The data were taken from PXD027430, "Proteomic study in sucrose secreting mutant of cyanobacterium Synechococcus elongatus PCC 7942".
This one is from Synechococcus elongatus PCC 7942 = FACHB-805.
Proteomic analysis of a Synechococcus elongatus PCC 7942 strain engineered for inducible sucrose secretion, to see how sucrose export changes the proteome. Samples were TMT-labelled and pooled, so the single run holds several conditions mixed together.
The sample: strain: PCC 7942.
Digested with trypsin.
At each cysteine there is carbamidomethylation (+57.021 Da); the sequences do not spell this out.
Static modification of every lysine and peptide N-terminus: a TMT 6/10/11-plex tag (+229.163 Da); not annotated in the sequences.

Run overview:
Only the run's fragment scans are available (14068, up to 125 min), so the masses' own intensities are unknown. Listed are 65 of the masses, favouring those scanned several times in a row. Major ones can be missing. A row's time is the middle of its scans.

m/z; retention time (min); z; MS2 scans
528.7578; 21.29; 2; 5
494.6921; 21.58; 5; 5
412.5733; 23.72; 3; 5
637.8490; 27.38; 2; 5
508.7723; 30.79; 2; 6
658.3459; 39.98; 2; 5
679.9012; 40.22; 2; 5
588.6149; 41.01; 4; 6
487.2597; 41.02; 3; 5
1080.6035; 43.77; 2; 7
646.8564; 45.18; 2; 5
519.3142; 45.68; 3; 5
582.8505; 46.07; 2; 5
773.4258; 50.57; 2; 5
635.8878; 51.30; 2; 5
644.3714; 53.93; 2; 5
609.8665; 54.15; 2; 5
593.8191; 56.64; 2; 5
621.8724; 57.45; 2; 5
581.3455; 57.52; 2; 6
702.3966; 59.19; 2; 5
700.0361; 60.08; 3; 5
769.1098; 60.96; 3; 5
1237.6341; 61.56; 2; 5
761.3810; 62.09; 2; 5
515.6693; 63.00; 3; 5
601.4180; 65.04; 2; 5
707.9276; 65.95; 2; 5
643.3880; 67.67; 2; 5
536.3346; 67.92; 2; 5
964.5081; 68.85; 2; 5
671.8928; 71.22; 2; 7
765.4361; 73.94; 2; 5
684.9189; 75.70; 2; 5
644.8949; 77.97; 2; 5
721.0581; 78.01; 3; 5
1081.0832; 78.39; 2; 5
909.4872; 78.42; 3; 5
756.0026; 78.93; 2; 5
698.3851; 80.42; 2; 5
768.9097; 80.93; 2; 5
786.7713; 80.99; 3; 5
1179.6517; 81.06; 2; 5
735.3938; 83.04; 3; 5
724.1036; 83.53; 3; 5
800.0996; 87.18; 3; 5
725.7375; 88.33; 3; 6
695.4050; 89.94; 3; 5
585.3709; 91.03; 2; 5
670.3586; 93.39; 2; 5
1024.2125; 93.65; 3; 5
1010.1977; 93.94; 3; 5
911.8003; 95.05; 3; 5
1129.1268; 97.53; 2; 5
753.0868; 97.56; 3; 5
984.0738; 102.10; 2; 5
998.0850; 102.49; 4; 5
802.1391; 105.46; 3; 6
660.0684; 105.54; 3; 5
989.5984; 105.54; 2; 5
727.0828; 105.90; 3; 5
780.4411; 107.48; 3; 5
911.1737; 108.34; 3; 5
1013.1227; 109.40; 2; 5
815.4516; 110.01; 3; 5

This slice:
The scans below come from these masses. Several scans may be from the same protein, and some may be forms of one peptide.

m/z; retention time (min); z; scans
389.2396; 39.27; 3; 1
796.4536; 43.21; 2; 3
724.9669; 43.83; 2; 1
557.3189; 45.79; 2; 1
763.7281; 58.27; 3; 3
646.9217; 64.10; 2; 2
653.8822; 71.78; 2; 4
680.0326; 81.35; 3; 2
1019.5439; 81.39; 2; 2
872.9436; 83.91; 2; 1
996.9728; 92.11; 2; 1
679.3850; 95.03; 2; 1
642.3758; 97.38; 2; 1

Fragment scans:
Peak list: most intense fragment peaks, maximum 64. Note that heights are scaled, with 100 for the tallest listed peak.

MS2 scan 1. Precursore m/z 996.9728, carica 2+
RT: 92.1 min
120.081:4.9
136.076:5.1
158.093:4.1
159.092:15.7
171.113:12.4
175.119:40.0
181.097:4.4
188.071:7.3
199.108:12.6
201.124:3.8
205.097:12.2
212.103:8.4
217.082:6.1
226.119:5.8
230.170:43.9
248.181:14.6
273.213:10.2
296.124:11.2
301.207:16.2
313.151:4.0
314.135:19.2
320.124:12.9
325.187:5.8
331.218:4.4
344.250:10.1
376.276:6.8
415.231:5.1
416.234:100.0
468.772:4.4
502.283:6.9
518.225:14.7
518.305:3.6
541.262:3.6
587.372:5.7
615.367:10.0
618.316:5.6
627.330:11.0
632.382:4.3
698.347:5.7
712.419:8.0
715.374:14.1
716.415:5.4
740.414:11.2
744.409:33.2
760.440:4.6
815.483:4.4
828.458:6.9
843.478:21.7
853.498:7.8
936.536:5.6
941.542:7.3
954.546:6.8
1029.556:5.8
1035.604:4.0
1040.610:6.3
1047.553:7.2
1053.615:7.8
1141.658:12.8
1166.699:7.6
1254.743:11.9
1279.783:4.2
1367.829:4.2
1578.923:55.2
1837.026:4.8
Hits:
  TNGLEVWTESEPTDW (prob. 0.99)
Ion assignments:
* 205.097 = y1
* 320.124 = y2
* 518.225 = y4
* 331.218 = b1
* 502.283 = b3
* 615.367 = b4
* 744.409 = b5
* 843.478 = b6
* 1029.556 = b7
* 587.372 = a4
* 716.415 = a5
* 815.483 = a6
* 159.092 = Imm-W
* 230.170 = intact tag
Probably co-isolated: ADPNLLTVILPQSLDR, 2+, precursor 997.58. Ions: y1 175.119, b2 416.234, y5 618.316, b4 627.330, y6 715.374, b5 740.414, y7 828.458, b6 853.498, y8 941.542, b7 954.546, y9 1040.610, b8 1053.615, y10 1141.658, b9 1166.699, y11 1254.743, b10 1279.783, y12 1367.829, y14 1578.923

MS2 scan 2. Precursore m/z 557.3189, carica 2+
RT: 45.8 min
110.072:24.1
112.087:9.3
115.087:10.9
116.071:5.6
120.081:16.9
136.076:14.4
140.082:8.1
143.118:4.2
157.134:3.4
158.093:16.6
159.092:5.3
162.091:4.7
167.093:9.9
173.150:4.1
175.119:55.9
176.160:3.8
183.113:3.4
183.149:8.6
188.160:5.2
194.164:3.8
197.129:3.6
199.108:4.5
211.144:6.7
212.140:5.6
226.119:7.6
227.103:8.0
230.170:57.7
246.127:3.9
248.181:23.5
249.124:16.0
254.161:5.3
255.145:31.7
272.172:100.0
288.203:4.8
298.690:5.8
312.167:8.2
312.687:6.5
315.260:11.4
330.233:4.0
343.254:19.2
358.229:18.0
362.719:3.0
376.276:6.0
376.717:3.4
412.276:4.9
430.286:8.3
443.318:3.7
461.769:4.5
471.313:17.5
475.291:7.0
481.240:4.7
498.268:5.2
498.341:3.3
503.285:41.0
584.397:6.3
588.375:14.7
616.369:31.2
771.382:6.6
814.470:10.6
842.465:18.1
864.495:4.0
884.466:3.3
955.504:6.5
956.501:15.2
Hits:
  LCIPEPR (prob. 0.99)
Ion assignments:
* 175.119 = y1
* 272.172 = y2
* 498.268 = y4
* 771.382 = y6
* 343.254 = b1
* 503.285 = b2
* 616.369 = b3
* 842.465 = b5
* 158.093 = y1-NH3
* 254.161 = y2-H2O
* 255.145 = y2-NH3
* 481.240 = y4-NH3
* 315.260 = a1
* 475.291 = a2
* 588.375 = a3
* 814.470 = a5
* 183.149 = internal-IP-CO
* 199.108 = internal-PE-CO
* 211.144 = internal-IP
* 227.103 = internal-PE
* 112.087 = Imm-R-NH3
* 230.170 = intact tag

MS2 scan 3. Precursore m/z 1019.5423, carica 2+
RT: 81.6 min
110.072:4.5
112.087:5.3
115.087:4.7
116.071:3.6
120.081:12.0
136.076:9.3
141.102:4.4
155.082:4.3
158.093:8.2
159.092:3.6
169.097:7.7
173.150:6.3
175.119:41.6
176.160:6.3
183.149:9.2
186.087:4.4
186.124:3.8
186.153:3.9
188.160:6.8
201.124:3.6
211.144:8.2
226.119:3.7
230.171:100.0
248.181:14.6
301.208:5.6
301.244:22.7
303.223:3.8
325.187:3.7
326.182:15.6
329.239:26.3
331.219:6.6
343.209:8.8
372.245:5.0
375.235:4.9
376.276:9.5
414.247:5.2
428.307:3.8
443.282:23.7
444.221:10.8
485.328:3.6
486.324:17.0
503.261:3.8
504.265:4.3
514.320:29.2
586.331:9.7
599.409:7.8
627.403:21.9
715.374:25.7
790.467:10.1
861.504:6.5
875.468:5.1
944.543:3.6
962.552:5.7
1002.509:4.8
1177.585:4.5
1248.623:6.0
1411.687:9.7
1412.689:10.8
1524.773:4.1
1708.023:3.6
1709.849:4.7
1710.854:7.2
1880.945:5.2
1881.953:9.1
Hits:
  VNAIYATVFDEATAPAR (prob. 0.99)
Ion assignments:
* 175.119 = y1
* 343.209 = y3
* 414.247 = y4
* 586.331 = y6
* 715.374 = y7
* 1177.585 = y11
* 1248.623 = y12
* 1411.687 = y13
* 1524.773 = y14
* 1709.849 = y16
* 329.239 = b1
* 443.282 = b2
* 514.320 = b3
* 627.403 = b4
* 790.467 = b5
* 861.504 = b6
* 962.552 = b7
* 158.093 = y1-NH3
* 326.182 = y3-NH3
* 944.543 = b7-H2O
* 301.244 = a1
* 486.324 = a3
* 599.409 = a4
* 141.102 = internal-AP-CO
* 169.097 = internal-AP
* 186.087 = internal-NA
* 201.124 = internal-TV
* 112.087 = Imm-R-NH3
* 120.081 = Imm-F
* 136.076 = Imm-Y
* 230.171 = intact tag
* 1412.689 = y13 isotope
* 1710.854 = y16 isotope

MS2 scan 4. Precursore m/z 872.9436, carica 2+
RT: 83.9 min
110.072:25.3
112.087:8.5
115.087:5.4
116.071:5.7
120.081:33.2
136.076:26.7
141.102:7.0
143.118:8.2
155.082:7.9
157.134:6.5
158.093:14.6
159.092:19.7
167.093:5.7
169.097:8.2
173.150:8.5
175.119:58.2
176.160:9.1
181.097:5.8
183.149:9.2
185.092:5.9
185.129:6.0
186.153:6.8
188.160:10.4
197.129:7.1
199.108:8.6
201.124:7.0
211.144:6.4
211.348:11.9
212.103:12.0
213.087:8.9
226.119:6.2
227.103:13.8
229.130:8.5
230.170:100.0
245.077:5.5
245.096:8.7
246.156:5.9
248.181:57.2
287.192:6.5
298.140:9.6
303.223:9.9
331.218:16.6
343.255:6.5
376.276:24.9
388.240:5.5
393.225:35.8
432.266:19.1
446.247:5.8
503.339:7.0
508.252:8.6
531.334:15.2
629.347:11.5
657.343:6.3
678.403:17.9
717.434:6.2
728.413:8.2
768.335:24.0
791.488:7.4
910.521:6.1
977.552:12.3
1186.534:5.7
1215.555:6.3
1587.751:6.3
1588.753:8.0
Hits:
  TTVFLADMEDFAR (prob. 0.99)
Ion assignments:
* 175.119 = y1
* 246.156 = y2
* 393.225 = y3
* 508.252 = y4
* 768.335 = y6
* 331.218 = b1
* 432.266 = b2
* 531.334 = b3
* 678.403 = b4
* 791.488 = b5
* 977.552 = b7
* 158.093 = y1-NH3
* 229.130 = y2-NH3
* 303.223 = a1
* 503.339 = a3
* 112.087 = Imm-R-NH3
* 120.081 = Imm-F
* 230.170 = intact tag

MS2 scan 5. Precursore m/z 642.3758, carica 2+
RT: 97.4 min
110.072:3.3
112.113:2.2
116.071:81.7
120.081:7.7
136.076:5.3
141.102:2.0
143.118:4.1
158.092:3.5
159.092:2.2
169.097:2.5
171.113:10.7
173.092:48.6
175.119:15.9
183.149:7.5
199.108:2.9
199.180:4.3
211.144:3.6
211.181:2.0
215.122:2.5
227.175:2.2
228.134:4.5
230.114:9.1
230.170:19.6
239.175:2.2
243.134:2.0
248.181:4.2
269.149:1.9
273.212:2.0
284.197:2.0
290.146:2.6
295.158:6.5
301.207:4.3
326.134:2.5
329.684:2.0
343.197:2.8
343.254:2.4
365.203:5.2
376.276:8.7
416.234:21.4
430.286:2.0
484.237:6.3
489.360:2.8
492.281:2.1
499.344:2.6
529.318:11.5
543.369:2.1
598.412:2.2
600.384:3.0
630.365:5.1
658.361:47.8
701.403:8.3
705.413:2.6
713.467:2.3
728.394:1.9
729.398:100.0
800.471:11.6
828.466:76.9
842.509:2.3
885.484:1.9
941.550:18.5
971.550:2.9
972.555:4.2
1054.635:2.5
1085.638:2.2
Hits:
  ADLEAVILGGP (prob. 0.99)
Ion assignments:
* 116.071 = y1
* 173.092 = y2
* 230.114 = y3
* 343.197 = y4
* 301.207 = b1
* 416.234 = b2
* 529.318 = b3
* 658.361 = b4
* 729.398 = b5
* 828.466 = b6
* 941.550 = b7
* 1054.635 = b8
* 273.212 = a1
* 630.365 = a4
* 701.403 = a5
* 800.471 = a6
* 143.118 = internal-AV-CO
* 171.113 = internal-AV
* 199.180 = internal-IL-CO
* 227.175 = internal-IL
* 228.134 = internal-LGG
* 243.134 = internal-LE
* 284.197 = internal-AVI
* 230.170 = intact tag

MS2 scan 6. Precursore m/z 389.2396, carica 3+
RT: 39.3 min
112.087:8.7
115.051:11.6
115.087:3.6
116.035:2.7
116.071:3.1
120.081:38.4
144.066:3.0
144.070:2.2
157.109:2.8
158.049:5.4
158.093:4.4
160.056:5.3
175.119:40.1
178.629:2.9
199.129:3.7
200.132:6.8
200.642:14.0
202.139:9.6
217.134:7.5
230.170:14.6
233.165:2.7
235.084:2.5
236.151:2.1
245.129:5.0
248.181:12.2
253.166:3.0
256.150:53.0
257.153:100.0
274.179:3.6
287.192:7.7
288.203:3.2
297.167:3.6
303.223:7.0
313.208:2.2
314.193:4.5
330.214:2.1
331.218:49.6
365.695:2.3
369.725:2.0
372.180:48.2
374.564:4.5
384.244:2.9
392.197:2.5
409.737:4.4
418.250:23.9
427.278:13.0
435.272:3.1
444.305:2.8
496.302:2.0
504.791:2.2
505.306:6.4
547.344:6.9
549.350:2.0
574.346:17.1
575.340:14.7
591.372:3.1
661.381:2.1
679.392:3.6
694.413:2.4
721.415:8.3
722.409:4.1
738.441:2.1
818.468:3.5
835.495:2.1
Hits:
  TPFFLRR (prob. 0.99)
Ion assignments:
* 175.119 = y1
* 444.305 = y3
* 591.372 = y4
* 738.441 = y5
* 369.725 = y5^2
* 418.250 = y6^2
* 331.218 = b1
* 575.340 = b3
* 722.409 = b4
* 835.495 = b5
* 496.302 = b6^2
* 157.109 = y1-H2O
* 158.093 = y1-NH3
* 313.208 = y2-H2O
* 314.193 = y2-NH3
* 427.278 = y3-NH3
* 574.346 = y4-NH3
* 721.415 = y5-NH3
* 818.468 = y6-NH3
* 409.737 = y6-NH3^2
* 303.223 = a1
* 547.344 = a3
* 694.413 = a4
* 392.197 = internal-PFF
* 661.381 = internal-PFFLR
* 112.087 = Imm-R-NH3
* 120.081 = Imm-F
* 230.170 = intact tag

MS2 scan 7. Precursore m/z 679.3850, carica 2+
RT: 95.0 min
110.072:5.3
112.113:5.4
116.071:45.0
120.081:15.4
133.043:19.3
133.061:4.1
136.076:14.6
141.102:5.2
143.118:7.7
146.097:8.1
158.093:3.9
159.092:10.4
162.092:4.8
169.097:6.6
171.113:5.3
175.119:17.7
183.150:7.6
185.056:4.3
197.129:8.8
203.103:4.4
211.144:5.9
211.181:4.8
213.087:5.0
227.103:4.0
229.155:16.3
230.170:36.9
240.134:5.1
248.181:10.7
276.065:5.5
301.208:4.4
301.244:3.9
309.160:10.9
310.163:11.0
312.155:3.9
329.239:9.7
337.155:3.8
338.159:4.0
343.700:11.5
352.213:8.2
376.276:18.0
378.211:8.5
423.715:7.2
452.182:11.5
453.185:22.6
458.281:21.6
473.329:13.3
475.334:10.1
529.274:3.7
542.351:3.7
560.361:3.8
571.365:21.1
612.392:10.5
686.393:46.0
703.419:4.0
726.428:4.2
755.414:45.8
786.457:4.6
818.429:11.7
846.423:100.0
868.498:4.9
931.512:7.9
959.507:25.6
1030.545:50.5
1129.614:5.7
Hits:
  VEIDCIAVLP (prob. 0.99)
Ion assignments:
* 116.071 = y1
* 229.155 = y2
* 329.239 = b1
* 458.281 = b2
* 571.365 = b3
* 686.393 = b4
* 846.423 = b5
* 959.507 = b6
* 1030.545 = b7
* 1129.614 = b8
* 211.144 = y2-H2O
* 301.244 = a1
* 818.429 = a5
* 931.512 = a6
* 143.118 = internal-AV-CO
* 171.113 = internal-AV
* 276.065 = internal-DC
* 133.043 = Imm-C(cam)
* 230.170 = intact tag

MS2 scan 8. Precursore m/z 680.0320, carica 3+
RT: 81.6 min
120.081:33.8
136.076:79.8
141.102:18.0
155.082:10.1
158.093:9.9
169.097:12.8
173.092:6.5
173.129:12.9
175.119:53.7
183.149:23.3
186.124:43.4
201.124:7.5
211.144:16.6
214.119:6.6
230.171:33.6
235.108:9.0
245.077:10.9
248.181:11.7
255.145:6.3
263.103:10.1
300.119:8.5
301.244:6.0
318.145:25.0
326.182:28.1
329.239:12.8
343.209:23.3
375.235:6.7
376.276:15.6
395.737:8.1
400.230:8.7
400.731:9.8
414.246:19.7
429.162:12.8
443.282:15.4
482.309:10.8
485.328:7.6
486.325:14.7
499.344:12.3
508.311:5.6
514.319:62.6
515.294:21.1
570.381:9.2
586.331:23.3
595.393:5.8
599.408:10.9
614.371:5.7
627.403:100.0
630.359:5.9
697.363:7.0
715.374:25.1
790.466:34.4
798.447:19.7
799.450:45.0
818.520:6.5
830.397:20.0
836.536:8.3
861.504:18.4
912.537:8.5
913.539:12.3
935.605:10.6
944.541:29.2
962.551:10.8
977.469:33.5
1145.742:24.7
Same neutral mass as scan 3, at another charge and at about the same time. The peaks in common include scan 3's b5, b6, b7, y1, y3, y4, y6 and y7.
Hits:
  VNAIYATVFDEATAPAR (prob. 0.99)
Ion assignments:
* 175.119 = y1
* 343.209 = y3
* 414.246 = y4
* 515.294 = y5
* 586.331 = y6
* 715.374 = y7
* 830.397 = y8
* 977.469 = y9
* 329.239 = b1
* 443.282 = b2
* 514.319 = b3
* 627.403 = b4
* 790.466 = b5
* 861.504 = b6
* 962.551 = b7
* 158.093 = y1-NH3
* 326.182 = y3-NH3
* 697.363 = y7-H2O
* 944.541 = b7-H2O
* 301.244 = a1
* 486.325 = a3
* 599.408 = a4
* 141.102 = internal-AP-CO
* 155.082 = internal-AT-H2O
* 169.097 = internal-AP
* 173.092 = internal-AT
* 173.129 = internal-TV-CO
* 201.124 = internal-TV
* 235.108 = internal-YA
* 245.077 = internal-DE
* 263.103 = internal-FD
* 120.081 = Imm-F
* 136.076 = Imm-Y
* 230.171 = intact tag
Probably co-isolated: AAIEQGLLLVPAGAEVVR, 3+, precursor 679.08. Ions: b3 485.328, b4 614.371, y6 630.359, y8 798.447, b6 799.450, b7 912.537

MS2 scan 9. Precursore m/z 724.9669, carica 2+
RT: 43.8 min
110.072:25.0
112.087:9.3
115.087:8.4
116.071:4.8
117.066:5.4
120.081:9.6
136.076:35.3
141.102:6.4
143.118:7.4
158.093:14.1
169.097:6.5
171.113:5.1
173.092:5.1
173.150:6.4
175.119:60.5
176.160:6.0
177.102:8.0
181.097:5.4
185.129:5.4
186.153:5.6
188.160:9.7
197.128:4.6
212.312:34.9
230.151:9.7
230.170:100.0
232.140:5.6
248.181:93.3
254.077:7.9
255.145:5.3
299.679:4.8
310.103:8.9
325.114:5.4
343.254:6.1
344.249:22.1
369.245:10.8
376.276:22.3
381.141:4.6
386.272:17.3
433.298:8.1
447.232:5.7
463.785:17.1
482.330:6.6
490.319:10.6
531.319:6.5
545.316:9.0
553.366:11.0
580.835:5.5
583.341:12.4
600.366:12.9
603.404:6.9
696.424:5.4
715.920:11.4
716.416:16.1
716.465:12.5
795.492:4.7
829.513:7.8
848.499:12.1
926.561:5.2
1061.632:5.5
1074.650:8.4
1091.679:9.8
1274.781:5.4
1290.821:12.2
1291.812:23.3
Hits:
  RLAYLINK (prob. 0.90)
Ion assignments:
* 376.276 = y1
* 490.319 = y2
* 603.404 = y3
* 386.272 = b1
* 482.330 = b2-NH3
* 553.366 = b3-NH3
* 716.416 = b4-NH3
* 829.513 = b5-NH3
* 716.465 = prec-NH3^2
* 112.087 = Imm-R-NH3
* 136.076 = Imm-Y
* 230.170 = intact tag

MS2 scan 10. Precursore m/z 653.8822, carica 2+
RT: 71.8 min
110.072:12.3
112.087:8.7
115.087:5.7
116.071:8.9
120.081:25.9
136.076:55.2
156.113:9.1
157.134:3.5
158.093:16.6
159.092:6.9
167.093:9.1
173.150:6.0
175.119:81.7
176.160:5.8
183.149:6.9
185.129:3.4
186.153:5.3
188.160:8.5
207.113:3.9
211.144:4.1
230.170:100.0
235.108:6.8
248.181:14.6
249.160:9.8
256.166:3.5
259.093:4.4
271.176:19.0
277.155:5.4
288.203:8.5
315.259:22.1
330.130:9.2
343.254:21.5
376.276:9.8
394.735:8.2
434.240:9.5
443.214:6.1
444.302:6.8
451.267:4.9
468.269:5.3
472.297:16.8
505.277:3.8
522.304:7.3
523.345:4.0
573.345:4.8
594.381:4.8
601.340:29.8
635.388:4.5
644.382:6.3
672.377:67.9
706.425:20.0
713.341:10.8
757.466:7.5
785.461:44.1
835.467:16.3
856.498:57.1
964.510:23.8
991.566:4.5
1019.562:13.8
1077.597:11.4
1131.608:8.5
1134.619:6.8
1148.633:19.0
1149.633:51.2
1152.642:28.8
Hits:
  IEEAIAYLR (prob. 0.99)
Ion assignments:
* 175.119 = y1
* 288.203 = y2
* 451.267 = y3
* 522.304 = y4
* 635.388 = y5
* 706.425 = y6
* 835.467 = y7
* 964.510 = y8
* 343.254 = b1
* 472.297 = b2
* 601.340 = b3
* 672.377 = b4
* 785.461 = b5
* 856.498 = b6
* 1019.562 = b7
* 158.093 = y1-NH3
* 271.176 = y2-NH3
* 434.240 = y3-NH3
* 505.277 = y4-NH3
* 315.259 = a1
* 444.302 = a2
* 573.345 = a3
* 644.382 = a4
* 757.466 = a5
* 991.566 = a7
* 157.134 = internal-AI-CO
* 185.129 = internal-AI
* 207.113 = internal-AY-CO
* 235.108 = internal-AY
* 249.160 = internal-YL-CO
* 256.166 = internal-AIA
* 259.093 = internal-EE
* 277.155 = internal-YL
* 330.130 = internal-EEA
* 443.214 = internal-EEAI
* 112.087 = Imm-R-NH3
* 136.076 = Imm-Y
* 230.170 = intact tag

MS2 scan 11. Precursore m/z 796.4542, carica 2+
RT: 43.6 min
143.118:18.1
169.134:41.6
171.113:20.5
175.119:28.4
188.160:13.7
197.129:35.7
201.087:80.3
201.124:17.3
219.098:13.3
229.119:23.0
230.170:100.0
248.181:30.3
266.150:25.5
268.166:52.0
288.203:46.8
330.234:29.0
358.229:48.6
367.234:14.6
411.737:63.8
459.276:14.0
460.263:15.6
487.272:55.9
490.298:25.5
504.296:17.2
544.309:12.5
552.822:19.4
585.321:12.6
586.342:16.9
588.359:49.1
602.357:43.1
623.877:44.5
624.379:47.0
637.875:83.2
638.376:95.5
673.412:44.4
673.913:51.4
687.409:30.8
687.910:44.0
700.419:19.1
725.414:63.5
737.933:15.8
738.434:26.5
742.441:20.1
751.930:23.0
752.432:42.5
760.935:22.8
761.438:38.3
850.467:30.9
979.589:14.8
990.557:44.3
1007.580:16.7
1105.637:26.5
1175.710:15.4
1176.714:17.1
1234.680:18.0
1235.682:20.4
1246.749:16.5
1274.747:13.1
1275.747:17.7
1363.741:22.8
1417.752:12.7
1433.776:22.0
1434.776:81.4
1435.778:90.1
Hits:
  QEVRPPAPVAVEA (prob. 0.99)
Ion assignments:
* 219.098 = y2
* 585.321 = y6
* 850.467 = y9
* 1105.637 = y11
* 1234.680 = y12
* 358.229 = b1
* 487.272 = b2
* 586.342 = b3
* 742.441 = b4
* 1007.580 = b7
* 504.296 = b7^2
* 552.822 = b8^2
* 602.357 = b9^2
* 1274.747 = b10
* 637.875 = b10^2
* 687.409 = b11^2
* 751.930 = b12^2
* 201.087 = y2-H2O
* 725.414 = b4-NH3
* 460.263 = b6-NH3^2
* 990.557 = b7-NH3
* 544.309 = b8-NH3^2
* 330.234 = a1
* 459.276 = a2
* 979.589 = a7
* 1246.749 = a10
* 266.150 = internal-PPA
* 268.166 = internal-APV
* 367.234 = internal-PVAV
* 230.170 = intact tag
* 638.376 = b10^2 isotope
* 687.910 = b11^2 isotope
* 1235.682 = y12 isotope
* 1275.747 = b10 isotope

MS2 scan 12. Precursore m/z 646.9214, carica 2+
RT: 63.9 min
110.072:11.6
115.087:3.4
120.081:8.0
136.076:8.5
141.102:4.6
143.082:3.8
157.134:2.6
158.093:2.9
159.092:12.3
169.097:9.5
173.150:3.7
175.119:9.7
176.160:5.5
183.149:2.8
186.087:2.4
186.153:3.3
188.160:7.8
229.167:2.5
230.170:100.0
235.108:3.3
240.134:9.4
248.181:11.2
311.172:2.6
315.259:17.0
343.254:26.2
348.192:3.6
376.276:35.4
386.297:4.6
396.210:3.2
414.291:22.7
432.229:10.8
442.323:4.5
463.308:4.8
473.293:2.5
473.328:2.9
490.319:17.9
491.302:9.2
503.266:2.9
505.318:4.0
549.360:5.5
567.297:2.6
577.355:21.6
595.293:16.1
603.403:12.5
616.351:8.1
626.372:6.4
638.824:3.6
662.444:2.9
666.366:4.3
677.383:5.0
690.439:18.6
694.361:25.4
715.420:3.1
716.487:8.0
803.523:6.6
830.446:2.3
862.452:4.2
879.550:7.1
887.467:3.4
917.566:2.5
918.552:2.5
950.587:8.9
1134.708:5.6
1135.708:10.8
Relative to scan 9, the neutral mass is about 156.09 Da lighter. Shared peaks include scan 9's y1, y2 and y3.
Hits:
  LAYLINK (prob. 0.99)
Ion assignments:
* 376.276 = y1
* 490.319 = y2
* 603.403 = y3
* 716.487 = y4
* 879.550 = y5
* 950.587 = y6
* 343.254 = b1
* 414.291 = b2
* 577.355 = b3
* 690.439 = b4
* 803.523 = b5
* 917.566 = b6
* 473.293 = y2-NH3
* 315.259 = a1
* 386.297 = a2
* 549.360 = a3
* 662.444 = a4
* 348.192 = internal-AYL
* 136.076 = Imm-Y
* 230.170 = intact tag

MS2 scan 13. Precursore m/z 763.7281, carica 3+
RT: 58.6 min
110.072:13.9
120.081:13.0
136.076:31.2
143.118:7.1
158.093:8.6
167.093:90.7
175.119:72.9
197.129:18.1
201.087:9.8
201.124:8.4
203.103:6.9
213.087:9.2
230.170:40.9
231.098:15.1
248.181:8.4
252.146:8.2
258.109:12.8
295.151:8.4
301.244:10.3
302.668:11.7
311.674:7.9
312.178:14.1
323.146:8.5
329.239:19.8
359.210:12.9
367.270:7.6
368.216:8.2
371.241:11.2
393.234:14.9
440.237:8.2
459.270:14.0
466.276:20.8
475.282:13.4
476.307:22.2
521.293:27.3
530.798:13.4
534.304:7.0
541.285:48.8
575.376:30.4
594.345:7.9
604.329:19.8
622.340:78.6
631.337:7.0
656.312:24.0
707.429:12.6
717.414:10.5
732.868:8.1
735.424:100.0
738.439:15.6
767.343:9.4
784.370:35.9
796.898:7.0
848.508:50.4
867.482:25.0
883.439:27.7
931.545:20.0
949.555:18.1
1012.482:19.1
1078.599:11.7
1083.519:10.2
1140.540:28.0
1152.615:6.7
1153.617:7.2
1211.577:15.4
Hits:
  YQTLLTEAGAEVQDTQHR (prob. 0.99)
Ion assignments:
* 175.119 = y1
* 312.178 = y2
* 440.237 = y3
* 541.285 = y4
* 656.312 = y5
* 784.370 = y6
* 883.439 = y7
* 1012.482 = y8
* 1083.519 = y9
* 1140.540 = y10
* 1211.577 = y11
* 393.234 = b1
* 521.293 = b2
* 622.340 = b3
* 735.424 = b4
* 848.508 = b5
* 949.555 = b6
* 1078.599 = b7
* 158.093 = y1-NH3
* 295.151 = y2-NH3
* 767.343 = y6-NH3
* 604.329 = b3-H2O
* 717.414 = b4-H2O
* 931.545 = b6-H2O
* 594.345 = a3
* 707.429 = a4
* 201.087 = internal-EA
* 203.103 = internal-TE-CO
* 213.087 = internal-TE-H2O
* 231.098 = internal-TE
* 258.109 = internal-EAG
* 110.072 = Imm-H
* 136.076 = Imm-Y
* 230.170 = intact tag

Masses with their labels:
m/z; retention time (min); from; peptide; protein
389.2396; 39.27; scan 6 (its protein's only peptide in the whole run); TPFFLRR; ORF310 (rests on one peptide)
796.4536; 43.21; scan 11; QEVRPPAPVAVEA; rpsF
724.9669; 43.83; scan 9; RLAYLINK; rpsF
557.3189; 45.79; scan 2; LCIPEPR; NIL domain-containing protein (Q31PS2)
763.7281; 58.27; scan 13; YQTLLTEAGAEVQDTQHR; rpsF
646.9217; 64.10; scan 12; LAYLINK; rpsF
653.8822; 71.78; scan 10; IEEAIAYLR; NIL domain-containing protein (Q31PS2)
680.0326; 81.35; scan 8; VNAIYATVFDEATAPAR; YjgF-like protein (Q31PL7)
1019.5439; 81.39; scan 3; VNAIYATVFDEATAPAR; YjgF-like protein (Q31PL7)
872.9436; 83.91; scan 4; TTVFLADMEDFAR; YjgF-like protein (Q31PL7)
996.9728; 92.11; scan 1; TNGLEVWTESEPTDW; NIL domain-containing protein (Q31PS2)
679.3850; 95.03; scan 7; VEIDCIAVLP; YjgF-like protein (Q31PL7)
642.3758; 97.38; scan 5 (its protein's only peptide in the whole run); ADLEAVILGGP; DUF3143 domain-containing protein (Q31RM2) (rests on one peptide)

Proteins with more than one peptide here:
- Scans 1, 2 and 10: 3 peptides of NIL domain-containing protein (Synpcc7942_0917, Q31PS2). These scans cover residues 14-20 and 65-88 of its 88 residues.
- Scans 3, 4, 7 and 8: 3 peptides of YjgF-like protein (Synpcc7942_0972, Q31PL7). These scans cover residues 78-107 and 121-130 of its 130 residues.
- Scans 9, 11, 12 and 13: 4 peptides of Small ribosomal subunit protein bS6 (rpsF, Q31SC5). These scans cover residues 28-45, 49-56 and 95-107 of its 107 residues.